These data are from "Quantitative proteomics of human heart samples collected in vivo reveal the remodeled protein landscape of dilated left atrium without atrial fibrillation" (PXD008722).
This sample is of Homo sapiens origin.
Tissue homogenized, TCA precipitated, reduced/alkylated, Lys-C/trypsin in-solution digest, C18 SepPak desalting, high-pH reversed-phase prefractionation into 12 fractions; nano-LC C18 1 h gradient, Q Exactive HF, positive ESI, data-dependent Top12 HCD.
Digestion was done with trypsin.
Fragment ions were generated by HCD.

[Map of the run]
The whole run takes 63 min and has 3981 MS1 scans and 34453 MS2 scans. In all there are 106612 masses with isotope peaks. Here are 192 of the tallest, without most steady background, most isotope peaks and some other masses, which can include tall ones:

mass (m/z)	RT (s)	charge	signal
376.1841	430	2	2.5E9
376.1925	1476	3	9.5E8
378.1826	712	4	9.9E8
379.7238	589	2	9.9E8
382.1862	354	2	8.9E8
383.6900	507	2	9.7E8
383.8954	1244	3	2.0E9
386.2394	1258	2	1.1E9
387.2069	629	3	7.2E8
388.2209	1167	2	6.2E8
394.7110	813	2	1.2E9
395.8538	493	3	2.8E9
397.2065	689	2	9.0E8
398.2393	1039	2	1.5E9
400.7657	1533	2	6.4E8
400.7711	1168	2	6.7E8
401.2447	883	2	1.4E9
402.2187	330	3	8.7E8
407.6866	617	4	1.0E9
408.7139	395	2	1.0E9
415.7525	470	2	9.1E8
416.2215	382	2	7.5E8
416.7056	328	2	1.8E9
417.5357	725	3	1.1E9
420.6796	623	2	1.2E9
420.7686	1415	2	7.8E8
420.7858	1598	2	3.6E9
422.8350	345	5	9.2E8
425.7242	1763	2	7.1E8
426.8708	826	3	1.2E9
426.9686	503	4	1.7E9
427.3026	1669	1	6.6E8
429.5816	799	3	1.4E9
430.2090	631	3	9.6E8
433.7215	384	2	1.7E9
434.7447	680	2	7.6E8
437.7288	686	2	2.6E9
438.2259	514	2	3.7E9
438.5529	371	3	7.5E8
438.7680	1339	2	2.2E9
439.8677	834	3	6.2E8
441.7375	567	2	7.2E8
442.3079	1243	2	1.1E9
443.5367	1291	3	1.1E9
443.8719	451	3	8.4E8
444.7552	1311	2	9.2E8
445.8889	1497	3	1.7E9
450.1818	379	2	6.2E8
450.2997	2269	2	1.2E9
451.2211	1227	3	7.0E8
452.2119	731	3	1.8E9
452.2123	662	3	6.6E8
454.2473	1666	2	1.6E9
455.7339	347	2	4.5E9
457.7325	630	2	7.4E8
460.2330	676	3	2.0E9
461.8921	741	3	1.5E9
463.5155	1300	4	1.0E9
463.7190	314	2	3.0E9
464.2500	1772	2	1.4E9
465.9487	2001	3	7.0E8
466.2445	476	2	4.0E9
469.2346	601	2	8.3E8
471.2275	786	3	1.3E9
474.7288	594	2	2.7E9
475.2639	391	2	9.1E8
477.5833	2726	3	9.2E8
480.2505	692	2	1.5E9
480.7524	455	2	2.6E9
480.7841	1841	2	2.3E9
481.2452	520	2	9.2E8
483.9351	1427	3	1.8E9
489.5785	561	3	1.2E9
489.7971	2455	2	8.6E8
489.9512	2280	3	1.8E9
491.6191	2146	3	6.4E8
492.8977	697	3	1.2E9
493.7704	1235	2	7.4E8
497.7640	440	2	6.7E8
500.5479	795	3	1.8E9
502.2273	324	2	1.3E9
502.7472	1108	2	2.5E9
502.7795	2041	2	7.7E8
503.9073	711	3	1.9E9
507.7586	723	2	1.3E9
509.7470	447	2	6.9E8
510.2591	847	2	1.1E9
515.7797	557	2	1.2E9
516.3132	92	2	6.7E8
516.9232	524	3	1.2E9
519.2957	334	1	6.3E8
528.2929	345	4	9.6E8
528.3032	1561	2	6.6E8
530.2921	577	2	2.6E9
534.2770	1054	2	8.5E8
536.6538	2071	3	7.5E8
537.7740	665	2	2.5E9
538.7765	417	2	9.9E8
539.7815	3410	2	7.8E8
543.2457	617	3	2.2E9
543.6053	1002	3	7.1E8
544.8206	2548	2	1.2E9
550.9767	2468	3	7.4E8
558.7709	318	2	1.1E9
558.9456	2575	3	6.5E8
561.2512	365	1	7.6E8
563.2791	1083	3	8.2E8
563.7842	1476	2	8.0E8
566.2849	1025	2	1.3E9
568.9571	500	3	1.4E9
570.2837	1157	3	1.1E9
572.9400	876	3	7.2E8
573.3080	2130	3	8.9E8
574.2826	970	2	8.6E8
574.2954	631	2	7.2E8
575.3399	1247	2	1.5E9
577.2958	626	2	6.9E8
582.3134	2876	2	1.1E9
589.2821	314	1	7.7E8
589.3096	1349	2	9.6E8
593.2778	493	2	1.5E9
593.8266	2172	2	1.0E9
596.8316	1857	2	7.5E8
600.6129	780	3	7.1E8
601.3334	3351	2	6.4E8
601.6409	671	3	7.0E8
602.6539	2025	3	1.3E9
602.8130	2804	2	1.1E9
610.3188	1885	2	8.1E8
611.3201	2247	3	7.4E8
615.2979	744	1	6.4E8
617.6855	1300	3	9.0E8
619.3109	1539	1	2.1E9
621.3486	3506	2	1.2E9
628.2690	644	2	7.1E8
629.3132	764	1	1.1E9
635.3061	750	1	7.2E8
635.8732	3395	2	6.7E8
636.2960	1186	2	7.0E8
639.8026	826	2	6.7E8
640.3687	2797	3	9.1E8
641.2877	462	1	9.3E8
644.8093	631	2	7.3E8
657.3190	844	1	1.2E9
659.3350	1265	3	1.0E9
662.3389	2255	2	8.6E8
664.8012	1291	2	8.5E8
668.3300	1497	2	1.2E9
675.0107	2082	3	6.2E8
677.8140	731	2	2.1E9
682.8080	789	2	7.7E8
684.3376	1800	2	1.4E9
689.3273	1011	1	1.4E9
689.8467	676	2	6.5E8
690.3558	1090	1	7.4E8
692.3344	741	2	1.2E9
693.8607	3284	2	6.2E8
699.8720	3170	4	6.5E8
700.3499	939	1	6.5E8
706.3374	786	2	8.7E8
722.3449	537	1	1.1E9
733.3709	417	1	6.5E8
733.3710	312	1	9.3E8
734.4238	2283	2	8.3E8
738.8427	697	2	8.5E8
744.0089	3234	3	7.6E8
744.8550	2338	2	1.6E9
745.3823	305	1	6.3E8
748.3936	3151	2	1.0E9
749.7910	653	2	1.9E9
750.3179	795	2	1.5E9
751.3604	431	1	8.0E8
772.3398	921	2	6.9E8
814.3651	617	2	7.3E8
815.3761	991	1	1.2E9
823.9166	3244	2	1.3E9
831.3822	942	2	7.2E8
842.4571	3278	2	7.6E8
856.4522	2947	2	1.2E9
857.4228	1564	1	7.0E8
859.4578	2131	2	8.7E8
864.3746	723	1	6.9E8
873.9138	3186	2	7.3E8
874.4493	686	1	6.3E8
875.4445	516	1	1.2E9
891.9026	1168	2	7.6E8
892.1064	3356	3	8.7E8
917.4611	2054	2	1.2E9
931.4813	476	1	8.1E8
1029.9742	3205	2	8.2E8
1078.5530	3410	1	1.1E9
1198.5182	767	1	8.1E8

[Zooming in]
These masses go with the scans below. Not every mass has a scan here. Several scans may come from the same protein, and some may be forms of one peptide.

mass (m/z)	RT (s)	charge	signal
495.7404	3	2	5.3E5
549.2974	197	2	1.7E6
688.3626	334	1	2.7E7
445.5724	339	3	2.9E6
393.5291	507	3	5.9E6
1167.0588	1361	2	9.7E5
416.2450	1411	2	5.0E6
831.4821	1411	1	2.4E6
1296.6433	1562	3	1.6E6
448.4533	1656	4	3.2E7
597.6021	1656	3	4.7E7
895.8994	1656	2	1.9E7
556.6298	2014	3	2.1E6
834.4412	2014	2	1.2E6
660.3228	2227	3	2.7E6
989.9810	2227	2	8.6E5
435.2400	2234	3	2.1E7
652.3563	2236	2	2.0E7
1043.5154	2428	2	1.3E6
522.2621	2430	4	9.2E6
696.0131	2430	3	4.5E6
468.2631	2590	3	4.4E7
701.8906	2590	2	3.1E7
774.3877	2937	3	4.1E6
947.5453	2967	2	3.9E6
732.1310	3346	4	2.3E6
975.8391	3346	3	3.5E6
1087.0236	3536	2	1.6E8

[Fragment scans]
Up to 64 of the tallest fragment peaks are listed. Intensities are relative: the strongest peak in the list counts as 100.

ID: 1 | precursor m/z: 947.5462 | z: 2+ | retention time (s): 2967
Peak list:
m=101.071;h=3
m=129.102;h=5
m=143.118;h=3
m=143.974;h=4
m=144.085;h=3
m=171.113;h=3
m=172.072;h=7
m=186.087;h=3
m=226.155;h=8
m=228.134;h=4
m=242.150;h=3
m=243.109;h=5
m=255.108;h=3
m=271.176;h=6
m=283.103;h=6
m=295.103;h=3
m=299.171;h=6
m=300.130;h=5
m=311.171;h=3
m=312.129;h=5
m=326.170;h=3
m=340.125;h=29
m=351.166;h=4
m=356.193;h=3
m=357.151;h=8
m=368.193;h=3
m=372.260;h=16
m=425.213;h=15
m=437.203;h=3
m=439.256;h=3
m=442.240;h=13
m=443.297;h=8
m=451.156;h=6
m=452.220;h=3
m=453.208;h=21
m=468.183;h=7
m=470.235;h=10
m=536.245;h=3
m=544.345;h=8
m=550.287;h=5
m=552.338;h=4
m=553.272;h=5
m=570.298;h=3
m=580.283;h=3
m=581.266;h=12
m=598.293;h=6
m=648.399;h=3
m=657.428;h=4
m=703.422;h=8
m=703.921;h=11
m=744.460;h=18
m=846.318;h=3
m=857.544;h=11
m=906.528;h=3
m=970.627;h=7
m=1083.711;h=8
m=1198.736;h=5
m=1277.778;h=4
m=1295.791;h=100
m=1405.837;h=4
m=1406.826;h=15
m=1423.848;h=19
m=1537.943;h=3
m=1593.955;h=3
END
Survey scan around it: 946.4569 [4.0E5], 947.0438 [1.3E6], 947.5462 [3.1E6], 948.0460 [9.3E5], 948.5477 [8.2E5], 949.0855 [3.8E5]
Leading candidate: GNAGGIQPDLLISLTAPKK picked at isotope +1
Chance of being right: 0.98
From: NAD(P)H-hydrate epimerase (NAXE, Q8NCW5)
Explained peaks:
1295.791	y12
340.125	b5-NH3
453.208	b6-NH3
1423.848	y13
744.460	y7
372.260	y3
1406.826	y13-NH3
442.240	a6
581.266	b7-NH3
857.544	y8
703.921	y13-NH3++
470.235	b6
544.345	y5
226.155	int PK
1083.711	y10
703.422	y13-H2O++
443.297	y4
357.151	b5
970.627	y9
172.072	b2
598.293	b7
283.103	b4-NH3
299.171	int GIQ
300.130	b4
129.102	y1-H2O
1198.736	y11
243.109	b3
657.428	y6
228.134	int GGI
1277.778	y12-H2O
1405.837	y13-H2O
552.338	int PDLLI
439.256	int PDLL
580.283	b7-H2O
242.150	int IQ
143.118	int GI-CO
570.298	a7
101.071	immonium Q
356.193	int GGIQ
452.220	b6-H2O
171.113	int GI
648.399	y12++
186.087	int NA
326.170	int PDL
1593.955	y15

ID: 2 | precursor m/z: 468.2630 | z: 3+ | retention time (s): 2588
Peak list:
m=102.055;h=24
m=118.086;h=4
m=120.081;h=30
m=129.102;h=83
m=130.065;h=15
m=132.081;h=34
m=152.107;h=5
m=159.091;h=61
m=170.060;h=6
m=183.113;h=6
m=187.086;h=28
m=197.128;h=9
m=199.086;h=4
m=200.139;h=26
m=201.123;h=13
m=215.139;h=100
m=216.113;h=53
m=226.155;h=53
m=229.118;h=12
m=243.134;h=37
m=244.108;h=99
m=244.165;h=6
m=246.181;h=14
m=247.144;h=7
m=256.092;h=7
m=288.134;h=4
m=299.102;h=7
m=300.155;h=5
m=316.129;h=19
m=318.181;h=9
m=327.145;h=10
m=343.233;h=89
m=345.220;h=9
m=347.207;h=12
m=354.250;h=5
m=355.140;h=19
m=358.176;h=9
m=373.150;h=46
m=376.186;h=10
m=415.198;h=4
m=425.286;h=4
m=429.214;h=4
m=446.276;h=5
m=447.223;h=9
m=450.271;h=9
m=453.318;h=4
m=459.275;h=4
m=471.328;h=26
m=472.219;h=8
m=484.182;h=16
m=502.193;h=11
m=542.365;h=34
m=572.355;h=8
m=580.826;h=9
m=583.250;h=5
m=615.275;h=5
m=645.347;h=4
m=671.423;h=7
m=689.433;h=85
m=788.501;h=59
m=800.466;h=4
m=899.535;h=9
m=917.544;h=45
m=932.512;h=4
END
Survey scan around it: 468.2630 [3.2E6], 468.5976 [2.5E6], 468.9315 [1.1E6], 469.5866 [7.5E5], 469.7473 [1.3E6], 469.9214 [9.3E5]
Leading candidate: LEGWEVFAKPKV
Chance of being right: 0.99
From: NADH dehydrogenase [ubiquinone] 1 alpha subcomplex subunit 11 (NDUFA11, Q86Y39)
Explained peaks:
215.139	a2
244.108	int GW
343.233	y3
689.433	y6
159.091	immonium W
788.501	y7
216.113	int GW-CO
226.155	int KP
373.150	int EGW
917.544	y8
243.134	b2
542.365	y5
120.081	immonium F
200.139	int AK
471.328	y4
102.055	immonium E
355.140	int EGW-H2O
316.129	int WE
246.181	y2
201.123	int EV-CO
347.207	int FAK
229.118	int EV
502.193	int EGWE
376.186	int EVF
450.271	y8-H2O++
447.223	int EVFA
899.535	y8-H2O
580.826	y10++
345.220	y6++
318.181	int VFA
358.176	int EVF-H2O
472.219	int GWEV
247.144	int VF
446.276	int VFAK
354.250	int KPK
300.155	b3
615.275	b5
118.086	y1
459.275	y8++
453.318	y4-H2O
415.198	int WEV
288.134	int WE-CO
645.347	y11++
425.286	int AKPK

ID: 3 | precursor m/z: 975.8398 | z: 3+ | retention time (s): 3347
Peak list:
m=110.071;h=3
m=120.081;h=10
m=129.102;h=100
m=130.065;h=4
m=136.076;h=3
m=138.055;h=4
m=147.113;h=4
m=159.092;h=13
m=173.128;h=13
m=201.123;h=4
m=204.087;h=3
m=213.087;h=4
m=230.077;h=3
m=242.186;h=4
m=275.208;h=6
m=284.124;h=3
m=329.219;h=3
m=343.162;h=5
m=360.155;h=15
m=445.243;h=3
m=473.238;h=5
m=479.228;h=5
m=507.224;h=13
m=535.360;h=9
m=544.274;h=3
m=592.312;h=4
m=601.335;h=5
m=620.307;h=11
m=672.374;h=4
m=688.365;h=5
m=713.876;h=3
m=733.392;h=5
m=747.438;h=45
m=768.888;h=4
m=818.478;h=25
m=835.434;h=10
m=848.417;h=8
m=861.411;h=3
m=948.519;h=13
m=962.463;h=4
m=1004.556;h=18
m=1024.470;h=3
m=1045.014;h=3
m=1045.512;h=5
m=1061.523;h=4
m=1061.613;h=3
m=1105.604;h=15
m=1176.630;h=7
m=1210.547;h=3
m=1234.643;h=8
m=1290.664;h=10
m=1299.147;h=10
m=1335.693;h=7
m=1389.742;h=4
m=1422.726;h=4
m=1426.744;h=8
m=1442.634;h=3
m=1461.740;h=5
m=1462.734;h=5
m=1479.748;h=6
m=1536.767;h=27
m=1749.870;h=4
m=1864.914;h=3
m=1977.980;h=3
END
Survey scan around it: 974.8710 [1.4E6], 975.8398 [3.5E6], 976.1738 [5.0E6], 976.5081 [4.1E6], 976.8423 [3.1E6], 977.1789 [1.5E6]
Leading candidate: SLKPFDFILDNVGGSTETWAPDFLKK
Chance of being right: 0.99
From: NAD(P)H oxidoreductase RTN4IP1, mitochondrial (RTN4IP1, Q8WWV3)
Explained peaks:
129.102	y1-H2O
747.438	y6
1536.767	y14
818.478	y7
1004.556	y8
1105.604	y9
360.155	int PFD
173.128	a2
159.092	immonium W
948.519	b8
507.224	int PFDF
620.307	int PFDFI
1290.664	b11
1299.147	y23++
835.434	b7
120.081	immonium F
535.360	y4
1234.643	y10
1335.693	y11
1176.630	b10
275.208	y2
1479.748	y13
601.335	int PDFLK
473.238	int PDFL
1045.512	b19-H2O++
733.392	int PFDFIL
1462.734	y13-NH3
1461.740	y13-H2O
688.365	b6
343.162	int LDN
213.087	int PD
201.123	b2
1389.742	b12
1422.726	y12
147.113	y1
242.186	int LK
768.888	y14++
1749.870	y16
230.077	int DN
1864.914	y17
1977.980	y18
329.219	b3
284.124	int APD

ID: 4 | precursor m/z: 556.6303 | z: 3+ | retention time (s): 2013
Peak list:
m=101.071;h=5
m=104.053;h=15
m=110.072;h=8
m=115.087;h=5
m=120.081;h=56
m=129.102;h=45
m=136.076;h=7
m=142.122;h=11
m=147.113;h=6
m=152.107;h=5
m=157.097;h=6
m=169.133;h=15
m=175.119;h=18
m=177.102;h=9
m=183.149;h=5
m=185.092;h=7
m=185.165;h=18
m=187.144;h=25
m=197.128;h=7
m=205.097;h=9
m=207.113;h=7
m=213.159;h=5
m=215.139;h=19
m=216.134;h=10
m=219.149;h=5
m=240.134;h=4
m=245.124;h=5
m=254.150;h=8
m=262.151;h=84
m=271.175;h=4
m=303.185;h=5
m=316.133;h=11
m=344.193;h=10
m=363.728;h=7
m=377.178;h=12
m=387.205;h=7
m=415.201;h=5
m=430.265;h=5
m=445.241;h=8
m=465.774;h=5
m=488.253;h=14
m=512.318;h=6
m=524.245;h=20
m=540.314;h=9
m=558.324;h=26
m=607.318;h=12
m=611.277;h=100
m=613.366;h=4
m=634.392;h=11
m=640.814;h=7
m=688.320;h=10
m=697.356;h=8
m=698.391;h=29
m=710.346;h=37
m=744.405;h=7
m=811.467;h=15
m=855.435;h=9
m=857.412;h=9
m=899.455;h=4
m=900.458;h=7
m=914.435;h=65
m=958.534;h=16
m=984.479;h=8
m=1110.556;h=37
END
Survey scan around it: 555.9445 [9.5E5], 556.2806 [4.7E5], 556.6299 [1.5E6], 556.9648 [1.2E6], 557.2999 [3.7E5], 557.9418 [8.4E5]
Leading candidate: LTSKQPVGFVSFDSR
Chance of being right: 0.99
From: RNA-binding protein with multiple splicing (RBPMS, Q93062)
Explained peaks:
611.277	y5
262.151	y2
914.435	y8
120.081	immonium F
129.102	int VG-CO
710.346	y6
1110.556	y10
558.324	b5
187.144	a2
524.245	y4
215.139	b2
175.119	y1
958.534	b9
811.467	b8
377.178	y3
344.193	int SKQ
216.134	int SK
540.314	b5-H2O
857.412	y7
205.097	int GF
177.102	int GF-CO
445.241	int TSKQ
254.150	int PVG
197.128	b2-H2O
157.097	int VG
430.265	b4
101.071	immonium Q
245.124	y2-NH3

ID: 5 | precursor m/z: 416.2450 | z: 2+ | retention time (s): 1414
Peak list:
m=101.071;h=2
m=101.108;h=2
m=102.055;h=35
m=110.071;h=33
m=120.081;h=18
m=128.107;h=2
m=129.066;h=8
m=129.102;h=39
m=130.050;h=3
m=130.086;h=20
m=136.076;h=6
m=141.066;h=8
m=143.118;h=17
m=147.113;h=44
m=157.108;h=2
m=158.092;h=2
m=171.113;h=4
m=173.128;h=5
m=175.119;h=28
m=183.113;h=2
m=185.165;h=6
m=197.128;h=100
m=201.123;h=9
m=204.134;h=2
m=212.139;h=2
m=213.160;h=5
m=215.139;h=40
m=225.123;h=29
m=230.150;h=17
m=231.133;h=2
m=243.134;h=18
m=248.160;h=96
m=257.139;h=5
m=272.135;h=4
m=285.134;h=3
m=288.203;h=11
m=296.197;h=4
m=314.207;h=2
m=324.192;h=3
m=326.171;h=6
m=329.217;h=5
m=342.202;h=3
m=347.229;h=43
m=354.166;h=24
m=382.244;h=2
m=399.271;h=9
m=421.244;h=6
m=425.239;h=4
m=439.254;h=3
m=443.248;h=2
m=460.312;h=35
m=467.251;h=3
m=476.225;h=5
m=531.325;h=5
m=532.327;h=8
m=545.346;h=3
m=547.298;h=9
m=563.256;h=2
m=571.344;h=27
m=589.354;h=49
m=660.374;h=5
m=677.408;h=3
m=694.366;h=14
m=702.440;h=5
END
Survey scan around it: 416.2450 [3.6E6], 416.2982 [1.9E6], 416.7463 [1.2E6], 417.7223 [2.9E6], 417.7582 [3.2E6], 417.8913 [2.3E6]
Leading candidate: ELELVTK
Chance of being right: 0.98
From: Beta-hexosaminidase subunit alpha (HEXA, P06865)
Explained peaks:
248.160	y2
589.354	y5
147.113	y1
347.229	y3
215.139	a2
129.102	y1-H2O
460.312	y4
102.055	a1
225.123	b2-H2O
571.344	y5-H2O
354.166	b3-H2O
130.086	y1-NH3
243.134	b2
230.150	y2-H2O
201.123	int VT
185.165	int LV-CO
213.160	int LV
173.128	int VT-CO
702.440	y6
329.217	y3-H2O
296.197	int LVT-H2O
324.192	int ELV-H2O
342.202	int ELV
467.251	b4-H2O
314.207	int LVT
101.108	immonium K
231.133	y2-NH3
443.248	int ELVT
183.113	int VT-H2O

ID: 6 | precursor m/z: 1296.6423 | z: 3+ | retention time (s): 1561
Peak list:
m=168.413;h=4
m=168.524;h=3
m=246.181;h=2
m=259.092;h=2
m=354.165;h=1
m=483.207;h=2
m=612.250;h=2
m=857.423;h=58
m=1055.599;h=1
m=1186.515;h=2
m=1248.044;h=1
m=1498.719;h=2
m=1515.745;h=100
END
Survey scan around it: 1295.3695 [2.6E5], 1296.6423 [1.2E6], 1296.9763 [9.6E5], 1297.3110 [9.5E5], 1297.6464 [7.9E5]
Leading candidate: unknown

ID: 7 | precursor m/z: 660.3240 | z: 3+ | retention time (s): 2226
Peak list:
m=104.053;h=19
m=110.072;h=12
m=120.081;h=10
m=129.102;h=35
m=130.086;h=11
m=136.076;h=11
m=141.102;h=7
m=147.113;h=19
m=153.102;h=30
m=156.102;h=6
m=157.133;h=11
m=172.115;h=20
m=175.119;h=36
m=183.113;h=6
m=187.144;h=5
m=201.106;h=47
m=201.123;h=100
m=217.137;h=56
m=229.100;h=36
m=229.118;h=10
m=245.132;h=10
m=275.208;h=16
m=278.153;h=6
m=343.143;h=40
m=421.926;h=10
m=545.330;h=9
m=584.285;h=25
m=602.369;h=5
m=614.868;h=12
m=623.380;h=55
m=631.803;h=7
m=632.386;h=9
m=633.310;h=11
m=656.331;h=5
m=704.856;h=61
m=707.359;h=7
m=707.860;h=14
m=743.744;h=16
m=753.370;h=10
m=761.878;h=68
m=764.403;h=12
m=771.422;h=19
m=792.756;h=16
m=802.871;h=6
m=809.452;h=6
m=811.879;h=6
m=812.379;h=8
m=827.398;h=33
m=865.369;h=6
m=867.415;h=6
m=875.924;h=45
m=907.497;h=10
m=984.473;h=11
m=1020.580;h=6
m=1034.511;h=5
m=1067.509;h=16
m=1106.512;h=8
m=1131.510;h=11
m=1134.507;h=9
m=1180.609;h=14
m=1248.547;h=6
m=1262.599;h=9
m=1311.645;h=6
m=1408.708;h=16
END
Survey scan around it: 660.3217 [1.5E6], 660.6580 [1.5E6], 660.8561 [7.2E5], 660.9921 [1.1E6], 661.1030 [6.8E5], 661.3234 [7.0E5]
Leading candidate: DIPMNPMC(+57.02)IYRSPEKK
Chance of being right: 0.99
From: Antithrombin-III (SERPINC1, P01008)
Explained peaks:
201.123	a2
761.878	y12++
704.856	y11++
875.924	y14++
343.143	int PMN
129.102	y1-H2O
827.398	y13++
584.285	y14+++
147.113	y1
104.053	immonium M
275.208	y2
1408.708	y11
1180.609	y9
130.086	y1-NH3
136.076	immonium Y
753.370	y12-NH3++
229.118	b2
907.497	y7
867.415	y14-NH3++
1020.580	y8
1311.645	y10
656.331	y10++

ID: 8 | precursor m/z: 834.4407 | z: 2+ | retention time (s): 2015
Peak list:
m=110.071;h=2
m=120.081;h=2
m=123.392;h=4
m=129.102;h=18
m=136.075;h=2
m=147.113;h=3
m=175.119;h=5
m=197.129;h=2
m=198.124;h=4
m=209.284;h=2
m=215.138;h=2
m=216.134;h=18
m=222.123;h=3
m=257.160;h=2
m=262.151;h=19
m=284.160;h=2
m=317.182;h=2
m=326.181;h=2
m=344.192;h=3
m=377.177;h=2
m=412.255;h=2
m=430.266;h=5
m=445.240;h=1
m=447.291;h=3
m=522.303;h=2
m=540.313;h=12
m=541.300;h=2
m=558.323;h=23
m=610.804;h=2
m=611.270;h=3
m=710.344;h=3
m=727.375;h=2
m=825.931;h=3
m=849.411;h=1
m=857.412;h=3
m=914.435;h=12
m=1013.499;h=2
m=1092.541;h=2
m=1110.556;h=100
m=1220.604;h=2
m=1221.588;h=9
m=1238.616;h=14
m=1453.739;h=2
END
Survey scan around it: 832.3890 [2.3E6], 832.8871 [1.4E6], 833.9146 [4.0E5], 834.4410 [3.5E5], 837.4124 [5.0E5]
Same neutral mass as scan 4, in a different charge state and at about the same time. Recurring here: scan 4's b5, y1, y2, y3, y6, y7, y8 and y10.
Leading candidate: LTSKQPVGFVSFDSR
Chance of being right: 0.99
From: RNA-binding protein with multiple splicing (RBPMS, Q93062)
Explained peaks:
1110.556	y10
558.323	b5
262.151	y2
216.134	int SK
1238.616	y11
914.435	y8
540.313	b5-H2O
1221.588	y11-NH3
430.266	b4
175.119	y1
198.124	int SK-H2O
710.344	y6
825.931	p-NH3++
344.192	int SKQ
857.412	y7
1092.541	y10-H2O
284.160	b3-H2O
610.804	y11-H2O++
1013.499	y9
541.300	b5-NH3
1220.604	y11-H2O
317.182	int TSK
326.181	int SKQ-H2O
120.081	immonium F
727.375	y13++
412.255	b4-H2O
197.129	b2-H2O
1453.739	y13
377.177	y3
257.160	int KQ
215.138	b2
445.240	int TSKQ

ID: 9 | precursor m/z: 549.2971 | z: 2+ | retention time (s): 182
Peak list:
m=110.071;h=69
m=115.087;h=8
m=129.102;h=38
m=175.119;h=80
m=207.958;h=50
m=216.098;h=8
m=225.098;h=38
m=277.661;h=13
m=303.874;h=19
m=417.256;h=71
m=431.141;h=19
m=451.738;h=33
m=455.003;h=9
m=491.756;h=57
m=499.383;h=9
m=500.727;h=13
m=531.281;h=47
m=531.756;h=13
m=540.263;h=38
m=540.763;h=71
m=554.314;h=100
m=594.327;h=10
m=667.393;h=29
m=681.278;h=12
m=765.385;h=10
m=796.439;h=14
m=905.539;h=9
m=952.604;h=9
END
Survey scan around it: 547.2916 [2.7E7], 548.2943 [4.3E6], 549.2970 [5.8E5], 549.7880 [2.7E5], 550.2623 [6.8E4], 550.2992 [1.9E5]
Leading candidate: unidentified

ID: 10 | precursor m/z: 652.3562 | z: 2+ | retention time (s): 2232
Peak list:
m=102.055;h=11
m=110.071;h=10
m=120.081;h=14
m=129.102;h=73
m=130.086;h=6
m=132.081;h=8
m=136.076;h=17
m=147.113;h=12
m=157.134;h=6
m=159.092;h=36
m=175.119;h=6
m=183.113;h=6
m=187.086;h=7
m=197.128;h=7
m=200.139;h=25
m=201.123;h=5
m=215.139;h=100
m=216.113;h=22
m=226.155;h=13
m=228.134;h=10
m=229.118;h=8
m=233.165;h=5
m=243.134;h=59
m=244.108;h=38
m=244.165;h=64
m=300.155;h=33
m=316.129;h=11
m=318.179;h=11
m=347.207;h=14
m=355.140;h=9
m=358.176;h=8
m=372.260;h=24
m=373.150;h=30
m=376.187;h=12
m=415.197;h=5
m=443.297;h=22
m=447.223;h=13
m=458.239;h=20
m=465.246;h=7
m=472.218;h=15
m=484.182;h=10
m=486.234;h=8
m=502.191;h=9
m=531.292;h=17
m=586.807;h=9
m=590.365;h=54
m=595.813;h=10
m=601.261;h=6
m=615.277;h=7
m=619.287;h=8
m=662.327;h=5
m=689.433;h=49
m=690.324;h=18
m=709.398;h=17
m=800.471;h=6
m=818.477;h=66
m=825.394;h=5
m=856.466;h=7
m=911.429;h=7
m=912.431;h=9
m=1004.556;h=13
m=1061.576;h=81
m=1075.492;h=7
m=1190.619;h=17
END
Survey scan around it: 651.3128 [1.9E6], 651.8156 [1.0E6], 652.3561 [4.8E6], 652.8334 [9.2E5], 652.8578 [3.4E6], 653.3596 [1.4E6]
Against scan 2, the neutral mass is about 99.07 Da lighter. Shared peaks include that scan's b2, b3 and b5. Moved by the same mass: scan 2's y2 to 147.113 (y1 here), y3 to 244.165 (y2 here), y4 to 372.260 (y3 here), y5 to 443.297 (y4 here), y6 to 590.365 (y5 here).
Leading candidate: LEGWEVFAKPK
Chance of being right: 0.99
From: NADH dehydrogenase [ubiquinone] 1 alpha subcomplex subunit 11 (NDUFA11, Q86Y39)
Explained peaks:
215.139	a2
1061.576	y9
129.102	y1-H2O
818.477	y7
244.165	y2
243.134	b2
590.365	y5
689.433	y6
244.108	int GW
159.092	immonium W
300.155	b3
373.150	int EGW
200.139	int AK
372.260	y3
443.297	y4
216.113	int GW-CO
458.239	a4
1190.619	y10
531.292	y9++
472.218	int GWEV
120.081	immonium F
347.207	int FAK
1004.556	y8
447.223	int EVFA
226.155	y2-H2O
147.113	y1
376.187	int EVF
318.179	int VFA
316.129	int WE
102.055	immonium E
595.813	y10++
502.191	int EGWE
355.140	int EGW-H2O
586.807	y10-H2O++
229.118	int EV
486.234	b4
358.176	int EVF-H2O
615.277	b5
800.471	y7-H2O
130.086	y1-NH3
201.123	int EV-CO
415.197	int WEV

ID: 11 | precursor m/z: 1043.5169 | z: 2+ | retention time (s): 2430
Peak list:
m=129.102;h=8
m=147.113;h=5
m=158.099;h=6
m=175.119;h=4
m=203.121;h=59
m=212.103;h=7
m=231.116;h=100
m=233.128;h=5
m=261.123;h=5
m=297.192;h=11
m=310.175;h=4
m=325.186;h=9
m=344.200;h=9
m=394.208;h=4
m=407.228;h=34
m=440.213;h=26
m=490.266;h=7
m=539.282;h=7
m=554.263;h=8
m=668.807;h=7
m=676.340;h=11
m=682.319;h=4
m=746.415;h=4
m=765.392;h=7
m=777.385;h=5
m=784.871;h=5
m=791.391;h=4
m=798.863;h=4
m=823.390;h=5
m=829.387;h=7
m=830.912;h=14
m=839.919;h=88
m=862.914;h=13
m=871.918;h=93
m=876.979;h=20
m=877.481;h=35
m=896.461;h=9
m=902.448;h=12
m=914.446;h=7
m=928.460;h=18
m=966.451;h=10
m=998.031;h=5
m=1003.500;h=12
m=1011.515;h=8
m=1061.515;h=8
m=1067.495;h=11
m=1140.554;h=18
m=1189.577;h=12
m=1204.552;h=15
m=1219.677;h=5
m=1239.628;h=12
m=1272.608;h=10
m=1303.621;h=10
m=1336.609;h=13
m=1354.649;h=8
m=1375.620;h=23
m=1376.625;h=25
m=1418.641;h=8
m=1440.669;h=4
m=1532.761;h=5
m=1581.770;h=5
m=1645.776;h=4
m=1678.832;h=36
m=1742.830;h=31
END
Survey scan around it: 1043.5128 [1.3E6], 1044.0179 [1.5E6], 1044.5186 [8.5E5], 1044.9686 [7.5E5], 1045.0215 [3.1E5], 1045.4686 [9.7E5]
Leading candidate: MVIPGGIDVHTHFQM(+15.99)PYK
Chance of being right: 0.99
From: Dihydropyrimidinase-related protein 3 (DPYSL3, Q14195)
Explained peaks:
231.116	b2
871.918	y15++
839.919	y15-CH4SO++
203.121	a2
1678.832	y15-CH4SO
407.228	y3
1742.830	y15
440.213	int PGGID
928.460	y16++
1140.554	y9-CH4SO
1204.552	y9
862.914	y15-H2O++
1239.628	b12-H2O
902.448	y7-CH4SO
1003.500	y8-CH4SO
1067.495	y8
1303.621	y10
966.451	y7
344.200	b3
896.461	y16-CH4SO++
325.186	int IPGG
1354.649	y11-CH4SO
129.102	y1-H2O
1011.515	p-CH4SO++
554.263	y4
1418.641	y11
765.392	b8-H2O
212.103	int PGG
829.387	y6
490.266	y4-CH4SO
539.282	int PGGIDV
147.113	y1
823.390	y14++
1532.761	b14
1581.770	y14-CH4SO
261.123	int PY
233.128	int PY-CO
1645.776	y14
310.175	y2
682.319	y5
791.391	y14-CH4SO++

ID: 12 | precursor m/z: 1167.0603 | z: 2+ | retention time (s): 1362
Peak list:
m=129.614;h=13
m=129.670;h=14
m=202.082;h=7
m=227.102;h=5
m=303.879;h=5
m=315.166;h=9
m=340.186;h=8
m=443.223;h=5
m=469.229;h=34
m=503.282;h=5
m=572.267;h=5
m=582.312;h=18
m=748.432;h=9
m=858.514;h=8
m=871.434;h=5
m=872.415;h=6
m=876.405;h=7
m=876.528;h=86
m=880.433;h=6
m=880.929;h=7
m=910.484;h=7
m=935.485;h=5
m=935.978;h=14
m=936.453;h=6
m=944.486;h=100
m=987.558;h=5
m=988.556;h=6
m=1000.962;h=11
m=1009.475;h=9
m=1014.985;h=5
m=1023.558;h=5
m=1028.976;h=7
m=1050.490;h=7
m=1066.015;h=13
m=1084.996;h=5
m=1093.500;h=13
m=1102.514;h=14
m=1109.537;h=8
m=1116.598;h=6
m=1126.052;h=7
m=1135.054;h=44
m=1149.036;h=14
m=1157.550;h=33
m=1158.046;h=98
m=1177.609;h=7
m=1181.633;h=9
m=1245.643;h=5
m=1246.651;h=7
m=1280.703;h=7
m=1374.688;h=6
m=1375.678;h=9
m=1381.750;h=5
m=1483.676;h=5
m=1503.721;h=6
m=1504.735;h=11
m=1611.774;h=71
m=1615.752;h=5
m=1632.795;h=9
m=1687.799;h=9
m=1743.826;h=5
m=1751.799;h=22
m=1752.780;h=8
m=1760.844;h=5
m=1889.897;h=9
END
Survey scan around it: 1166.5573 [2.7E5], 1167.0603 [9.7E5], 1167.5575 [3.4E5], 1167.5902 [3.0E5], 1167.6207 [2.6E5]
Leading candidate: NSLQEQQ(+0.98)EEEEEARKNLEK picked at isotope +1
Chance of being right: 0.80
Competing matches: NSLQEQ(+0.98)QEEEEEARKNLEK picked at isotope +1 (prob. 0.10)
From: Myosin-10 (MYH10, P35580)
Explained peaks for the leading candidate:
1158.046	p-NH3++
1157.550	p-H2O++
1093.500	b18++
1066.015	y17++
1000.962	y16-NH3++
1504.735	y12 isotope
1632.795	y13
1889.897	y15
1009.475	y16++
315.166	b3
1109.537	y18++
858.514	y7
880.929	y14++
1028.976	b17++
202.082	b2
1246.651	y10 isotope
936.453	y15-H2O++
872.415	y14-NH3++
1116.598	y9
1374.688	y11
1503.721	y12
988.556	y8 isotope
503.282	y4
987.558	y8
443.223	b4
1615.752	y13-NH3
1084.996	b18-NH3++
1245.643	y10
1760.844	y14
572.267	b5
1743.826	y14-NH3

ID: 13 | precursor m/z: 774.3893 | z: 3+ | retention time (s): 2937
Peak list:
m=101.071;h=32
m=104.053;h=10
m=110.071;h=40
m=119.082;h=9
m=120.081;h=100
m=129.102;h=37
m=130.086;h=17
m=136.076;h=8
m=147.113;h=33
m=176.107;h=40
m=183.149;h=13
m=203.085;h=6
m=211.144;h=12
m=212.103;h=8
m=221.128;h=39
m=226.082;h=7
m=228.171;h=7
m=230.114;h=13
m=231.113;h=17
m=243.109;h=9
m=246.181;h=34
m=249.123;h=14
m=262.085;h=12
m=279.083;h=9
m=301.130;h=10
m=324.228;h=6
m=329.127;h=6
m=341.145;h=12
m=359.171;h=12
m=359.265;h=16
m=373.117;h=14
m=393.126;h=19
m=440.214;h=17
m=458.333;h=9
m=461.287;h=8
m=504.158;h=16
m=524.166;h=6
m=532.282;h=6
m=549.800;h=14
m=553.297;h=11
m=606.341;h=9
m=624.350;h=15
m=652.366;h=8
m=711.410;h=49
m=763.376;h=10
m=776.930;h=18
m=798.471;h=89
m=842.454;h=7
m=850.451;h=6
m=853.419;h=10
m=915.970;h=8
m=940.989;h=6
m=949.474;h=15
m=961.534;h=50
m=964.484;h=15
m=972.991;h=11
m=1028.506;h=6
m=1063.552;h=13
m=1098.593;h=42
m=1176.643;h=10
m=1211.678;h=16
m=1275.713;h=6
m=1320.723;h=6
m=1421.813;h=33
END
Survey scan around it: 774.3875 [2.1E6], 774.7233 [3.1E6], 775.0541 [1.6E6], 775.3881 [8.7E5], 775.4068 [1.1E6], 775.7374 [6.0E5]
Leading candidate: FTQNMM(+15.99)MPIIHYPNEVIVK
Chance of being right: 0.55
Competing matches: FTQNM(+15.99)MMPIIHYPNEVIVK (prob. 0.40)
The doubt is over which residue is modified.
From: NAD(P)H oxidoreductase RTN4IP1, mitochondrial (RTN4IP1, Q8WWV3)
Explained peaks for the leading candidate:
120.081	immonium F
798.471	y7
961.534	y8
711.410	y12++
1098.593	y9
110.071	immonium H
221.128	a2
129.102	y1-H2O
246.181	y2
147.113	y1
1421.813	y12
101.071	immonium Q
393.126	int NMM(+15.99)
776.930	y13++
130.086	y1-NH3
440.214	int PNEV
231.113	b2-H2O
359.265	y3
1211.678	y10
624.350	int PIIHY
964.484	y16-NH3++
249.123	b2
549.800	y9++
183.149	int PI-CO
230.114	int TQ
341.145	int PNE
211.144	int PI
359.171	b3-H2O
553.297	int PNEVI
972.991	y16++
301.130	int HY
104.053	immonium M
279.083	int MM(+15.99)
243.109	int QN
606.341	y10++
458.333	y4
915.970	y15++
212.103	int PN
652.366	int PNEVIV
461.287	int PIIH
136.076	immonium Y
228.171	y2-H2O
850.451	y14++
940.989	y16-CH4SO++
1028.506	y17-NH3++
524.166	int NMM(+15.99)M
324.228	int PII

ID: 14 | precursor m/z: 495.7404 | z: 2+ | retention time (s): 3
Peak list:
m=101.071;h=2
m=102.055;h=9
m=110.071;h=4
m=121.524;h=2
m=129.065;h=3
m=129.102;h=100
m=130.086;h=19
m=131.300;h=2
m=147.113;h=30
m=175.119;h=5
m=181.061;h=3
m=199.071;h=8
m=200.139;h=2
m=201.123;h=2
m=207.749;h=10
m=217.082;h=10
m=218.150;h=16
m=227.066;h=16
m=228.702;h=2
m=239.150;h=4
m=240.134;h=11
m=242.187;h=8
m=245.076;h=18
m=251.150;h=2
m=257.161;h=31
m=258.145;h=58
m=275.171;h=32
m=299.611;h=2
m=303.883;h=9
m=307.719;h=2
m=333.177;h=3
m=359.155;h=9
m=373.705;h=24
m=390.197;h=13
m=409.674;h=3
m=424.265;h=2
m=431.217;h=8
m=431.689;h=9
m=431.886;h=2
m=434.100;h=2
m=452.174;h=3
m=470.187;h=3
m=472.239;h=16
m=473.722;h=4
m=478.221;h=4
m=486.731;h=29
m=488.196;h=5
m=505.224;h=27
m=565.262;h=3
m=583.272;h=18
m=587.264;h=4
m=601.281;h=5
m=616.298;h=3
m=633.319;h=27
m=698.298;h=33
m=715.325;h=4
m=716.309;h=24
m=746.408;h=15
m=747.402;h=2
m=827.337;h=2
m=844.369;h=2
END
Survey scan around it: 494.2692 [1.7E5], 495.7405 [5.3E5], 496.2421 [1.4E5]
Leading candidate: EDLKDDQK
Chance of being right: 0.99
From: Complement C5 (C5, P01031)
Explained peaks:
129.102	y1-H2O
258.145	y2-NH3
698.298	b6-H2O
275.171	y2
257.161	y2-H2O
147.113	y1
486.731	p-H2O++
633.319	y5
505.224	y4
716.309	b6
373.705	y6++
130.086	y1-NH3
245.076	b2
583.272	b5-H2O
227.066	b2-H2O
472.239	int DLKD
746.408	y6
390.197	y3
217.082	a2
102.055	a1
359.155	int KDD
431.217	y7++
242.187	int LK
601.281	b5
488.196	y4-NH3
616.298	y5-NH3
827.337	b7-NH3
844.369	b7
101.071	immonium Q

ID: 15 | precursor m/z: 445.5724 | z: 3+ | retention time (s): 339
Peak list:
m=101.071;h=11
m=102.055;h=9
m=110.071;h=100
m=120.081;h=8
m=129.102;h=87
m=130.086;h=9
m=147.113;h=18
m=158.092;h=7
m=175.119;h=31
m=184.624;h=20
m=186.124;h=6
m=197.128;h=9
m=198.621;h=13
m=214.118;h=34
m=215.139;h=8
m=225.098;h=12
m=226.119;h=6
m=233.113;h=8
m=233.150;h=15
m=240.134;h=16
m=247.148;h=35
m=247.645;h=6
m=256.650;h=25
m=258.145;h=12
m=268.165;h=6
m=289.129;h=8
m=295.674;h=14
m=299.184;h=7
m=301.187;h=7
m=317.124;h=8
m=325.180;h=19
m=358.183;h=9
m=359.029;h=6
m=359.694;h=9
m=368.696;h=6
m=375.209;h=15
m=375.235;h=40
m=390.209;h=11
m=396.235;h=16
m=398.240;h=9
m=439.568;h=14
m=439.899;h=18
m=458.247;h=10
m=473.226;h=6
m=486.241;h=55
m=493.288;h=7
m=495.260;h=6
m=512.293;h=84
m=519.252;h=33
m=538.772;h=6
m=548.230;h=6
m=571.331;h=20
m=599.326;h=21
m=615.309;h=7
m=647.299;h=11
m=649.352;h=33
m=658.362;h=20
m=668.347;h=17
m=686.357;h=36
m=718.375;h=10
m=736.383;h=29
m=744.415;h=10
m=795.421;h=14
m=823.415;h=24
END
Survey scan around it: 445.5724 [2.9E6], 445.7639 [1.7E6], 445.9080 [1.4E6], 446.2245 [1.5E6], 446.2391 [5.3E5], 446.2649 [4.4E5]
Leading candidate: RGGSQLSHHSLR
Chance of being right: 0.99
From: Isoform 11 of Sorbin and SH3 domain-containing protein 1 (SORBS1, Q9BX66-11)
Explained peaks:
110.071	immonium H
512.293	y4
486.241	b5
375.235	y3
686.357	b7
649.352	y5
175.119	y1
736.383	y6
256.650	y4++
823.415	b8
599.326	b6
658.362	a7
571.331	a6
325.180	y5++
439.899	p-NH3+++
668.347	b7-H2O
795.421	a8
439.568	p-H2O+++
225.098	int SH
101.071	immonium Q
718.375	y6-H2O
458.247	a5
359.694	y6-H2O++
358.183	b4
158.092	y1-NH3
368.696	y6++
247.645	y4-H2O++

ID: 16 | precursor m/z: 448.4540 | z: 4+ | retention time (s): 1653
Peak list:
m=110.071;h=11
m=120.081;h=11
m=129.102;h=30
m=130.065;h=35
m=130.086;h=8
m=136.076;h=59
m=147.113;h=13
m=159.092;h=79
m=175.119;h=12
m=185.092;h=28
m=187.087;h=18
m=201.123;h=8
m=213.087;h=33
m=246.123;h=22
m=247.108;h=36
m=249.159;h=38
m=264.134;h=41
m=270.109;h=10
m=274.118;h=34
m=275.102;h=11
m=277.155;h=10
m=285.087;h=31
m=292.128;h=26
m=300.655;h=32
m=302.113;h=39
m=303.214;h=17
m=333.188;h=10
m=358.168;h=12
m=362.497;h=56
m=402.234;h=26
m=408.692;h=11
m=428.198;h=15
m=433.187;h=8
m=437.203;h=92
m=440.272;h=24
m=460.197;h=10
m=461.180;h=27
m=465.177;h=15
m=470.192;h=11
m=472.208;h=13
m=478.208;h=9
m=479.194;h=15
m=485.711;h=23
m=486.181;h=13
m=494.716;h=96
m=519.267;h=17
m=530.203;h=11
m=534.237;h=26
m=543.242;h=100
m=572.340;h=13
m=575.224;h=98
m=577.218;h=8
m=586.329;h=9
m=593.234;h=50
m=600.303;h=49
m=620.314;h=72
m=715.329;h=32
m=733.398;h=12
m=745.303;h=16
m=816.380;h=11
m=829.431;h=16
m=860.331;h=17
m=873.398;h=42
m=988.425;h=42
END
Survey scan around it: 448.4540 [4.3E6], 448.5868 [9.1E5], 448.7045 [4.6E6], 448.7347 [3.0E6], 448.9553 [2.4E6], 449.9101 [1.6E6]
Leading candidate: QYWDIPDGTDC(+57.02)HRK
Chance of being right: 0.99
From: NADH dehydrogenase [ubiquinone] 1 alpha subcomplex subunit 11 (NDUFA11, Q86Y39)
Explained peaks:
543.242	y9++
575.224	b4-H2O
494.716	y8++
437.203	y7++
159.092	immonium W
136.076	immonium Y
362.497	y9+++
593.234	b4
600.303	y4
988.425	y8
873.398	y7
264.134	a2
302.113	int WD
274.118	b2-H2O
213.087	int PD
300.655	y4++
715.329	y5
129.102	y1-H2O
185.092	int PD-CO
461.180	b3-NH3
534.237	y9-H2O++
292.128	b2
440.272	y3
485.711	y8-H2O++
303.214	y2
428.198	y7-H2O++
465.177	int YWD
147.113	y1
486.181	int PDGTD
358.168	y5++
408.692	y6++
816.380	y6
110.071	immonium H
275.102	b2-NH3
270.109	int PDG
460.197	b3-H2O
478.208	b3
130.086	y1-NH3

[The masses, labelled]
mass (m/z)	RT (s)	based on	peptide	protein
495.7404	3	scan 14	EDLKDDQK	C5
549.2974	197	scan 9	unlabelled	-
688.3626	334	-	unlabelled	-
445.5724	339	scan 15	RGGSQLSHHSLR	SORBS1
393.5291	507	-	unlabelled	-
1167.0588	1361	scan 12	NSLQEQQ(+0.98)EEEEEARKNLEK picked at isotope +1 (uncertain)	MYH10
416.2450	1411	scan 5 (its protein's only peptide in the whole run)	ELELVTK	HEXA (rests on one peptide)
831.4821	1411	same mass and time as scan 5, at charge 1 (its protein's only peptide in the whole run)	ELELVTK	HEXA (rests on one peptide)
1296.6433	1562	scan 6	unlabelled	-
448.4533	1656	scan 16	QYWDIPDGTDC(+57.02)HRK	NDUFA11
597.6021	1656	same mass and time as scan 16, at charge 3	QYWDIPDGTDC(+57.02)HRK	NDUFA11
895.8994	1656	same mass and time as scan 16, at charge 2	QYWDIPDGTDC(+57.02)HRK	NDUFA11
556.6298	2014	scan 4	LTSKQPVGFVSFDSR	RBPMS
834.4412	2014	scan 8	LTSKQPVGFVSFDSR	RBPMS
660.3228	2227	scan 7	DIPMNPMC(+57.02)IYRSPEKK	SERPINC1
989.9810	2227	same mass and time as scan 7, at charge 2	DIPMNPMC(+57.02)IYRSPEKK	SERPINC1
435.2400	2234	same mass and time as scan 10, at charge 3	LEGWEVFAKPK	NDUFA11
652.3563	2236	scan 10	LEGWEVFAKPK	NDUFA11
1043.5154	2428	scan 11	MVIPGGIDVHTHFQM(+15.99)PYK	DPYSL3
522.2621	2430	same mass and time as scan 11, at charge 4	MVIPGGIDVHTHFQM(+15.99)PYK	DPYSL3
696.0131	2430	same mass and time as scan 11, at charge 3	MVIPGGIDVHTHFQM(+15.99)PYK	DPYSL3
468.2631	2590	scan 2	LEGWEVFAKPKV	NDUFA11
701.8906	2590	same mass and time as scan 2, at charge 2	LEGWEVFAKPKV	NDUFA11
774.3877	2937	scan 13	FTQNMM(+15.99)MPIIHYPNEVIVK (site uncertain)	RTN4IP1
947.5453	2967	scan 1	GNAGGIQPDLLISLTAPKK picked at isotope +1	NAXE
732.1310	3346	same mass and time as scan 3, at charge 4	SLKPFDFILDNVGGSTETWAPDFLKK	RTN4IP1
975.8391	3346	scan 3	SLKPFDFILDNVGGSTETWAPDFLKK	RTN4IP1
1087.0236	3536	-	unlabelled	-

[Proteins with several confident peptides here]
- Scans 2, 10 and 16: 3 peptides of NADH dehydrogenase [ubiquinone] 1 alpha subcomplex subunit 11 (NDUFA11, Q86Y39). These scans cover residues 8-21 and 130-141 of its 141 residues.
- Scans 3 and 13: 2 peptides of NAD(P)H oxidoreductase RTN4IP1, mitochondrial (RTN4IP1, Q8WWV3). These scans cover residues 59-77 and 266-291 of its 396 residues.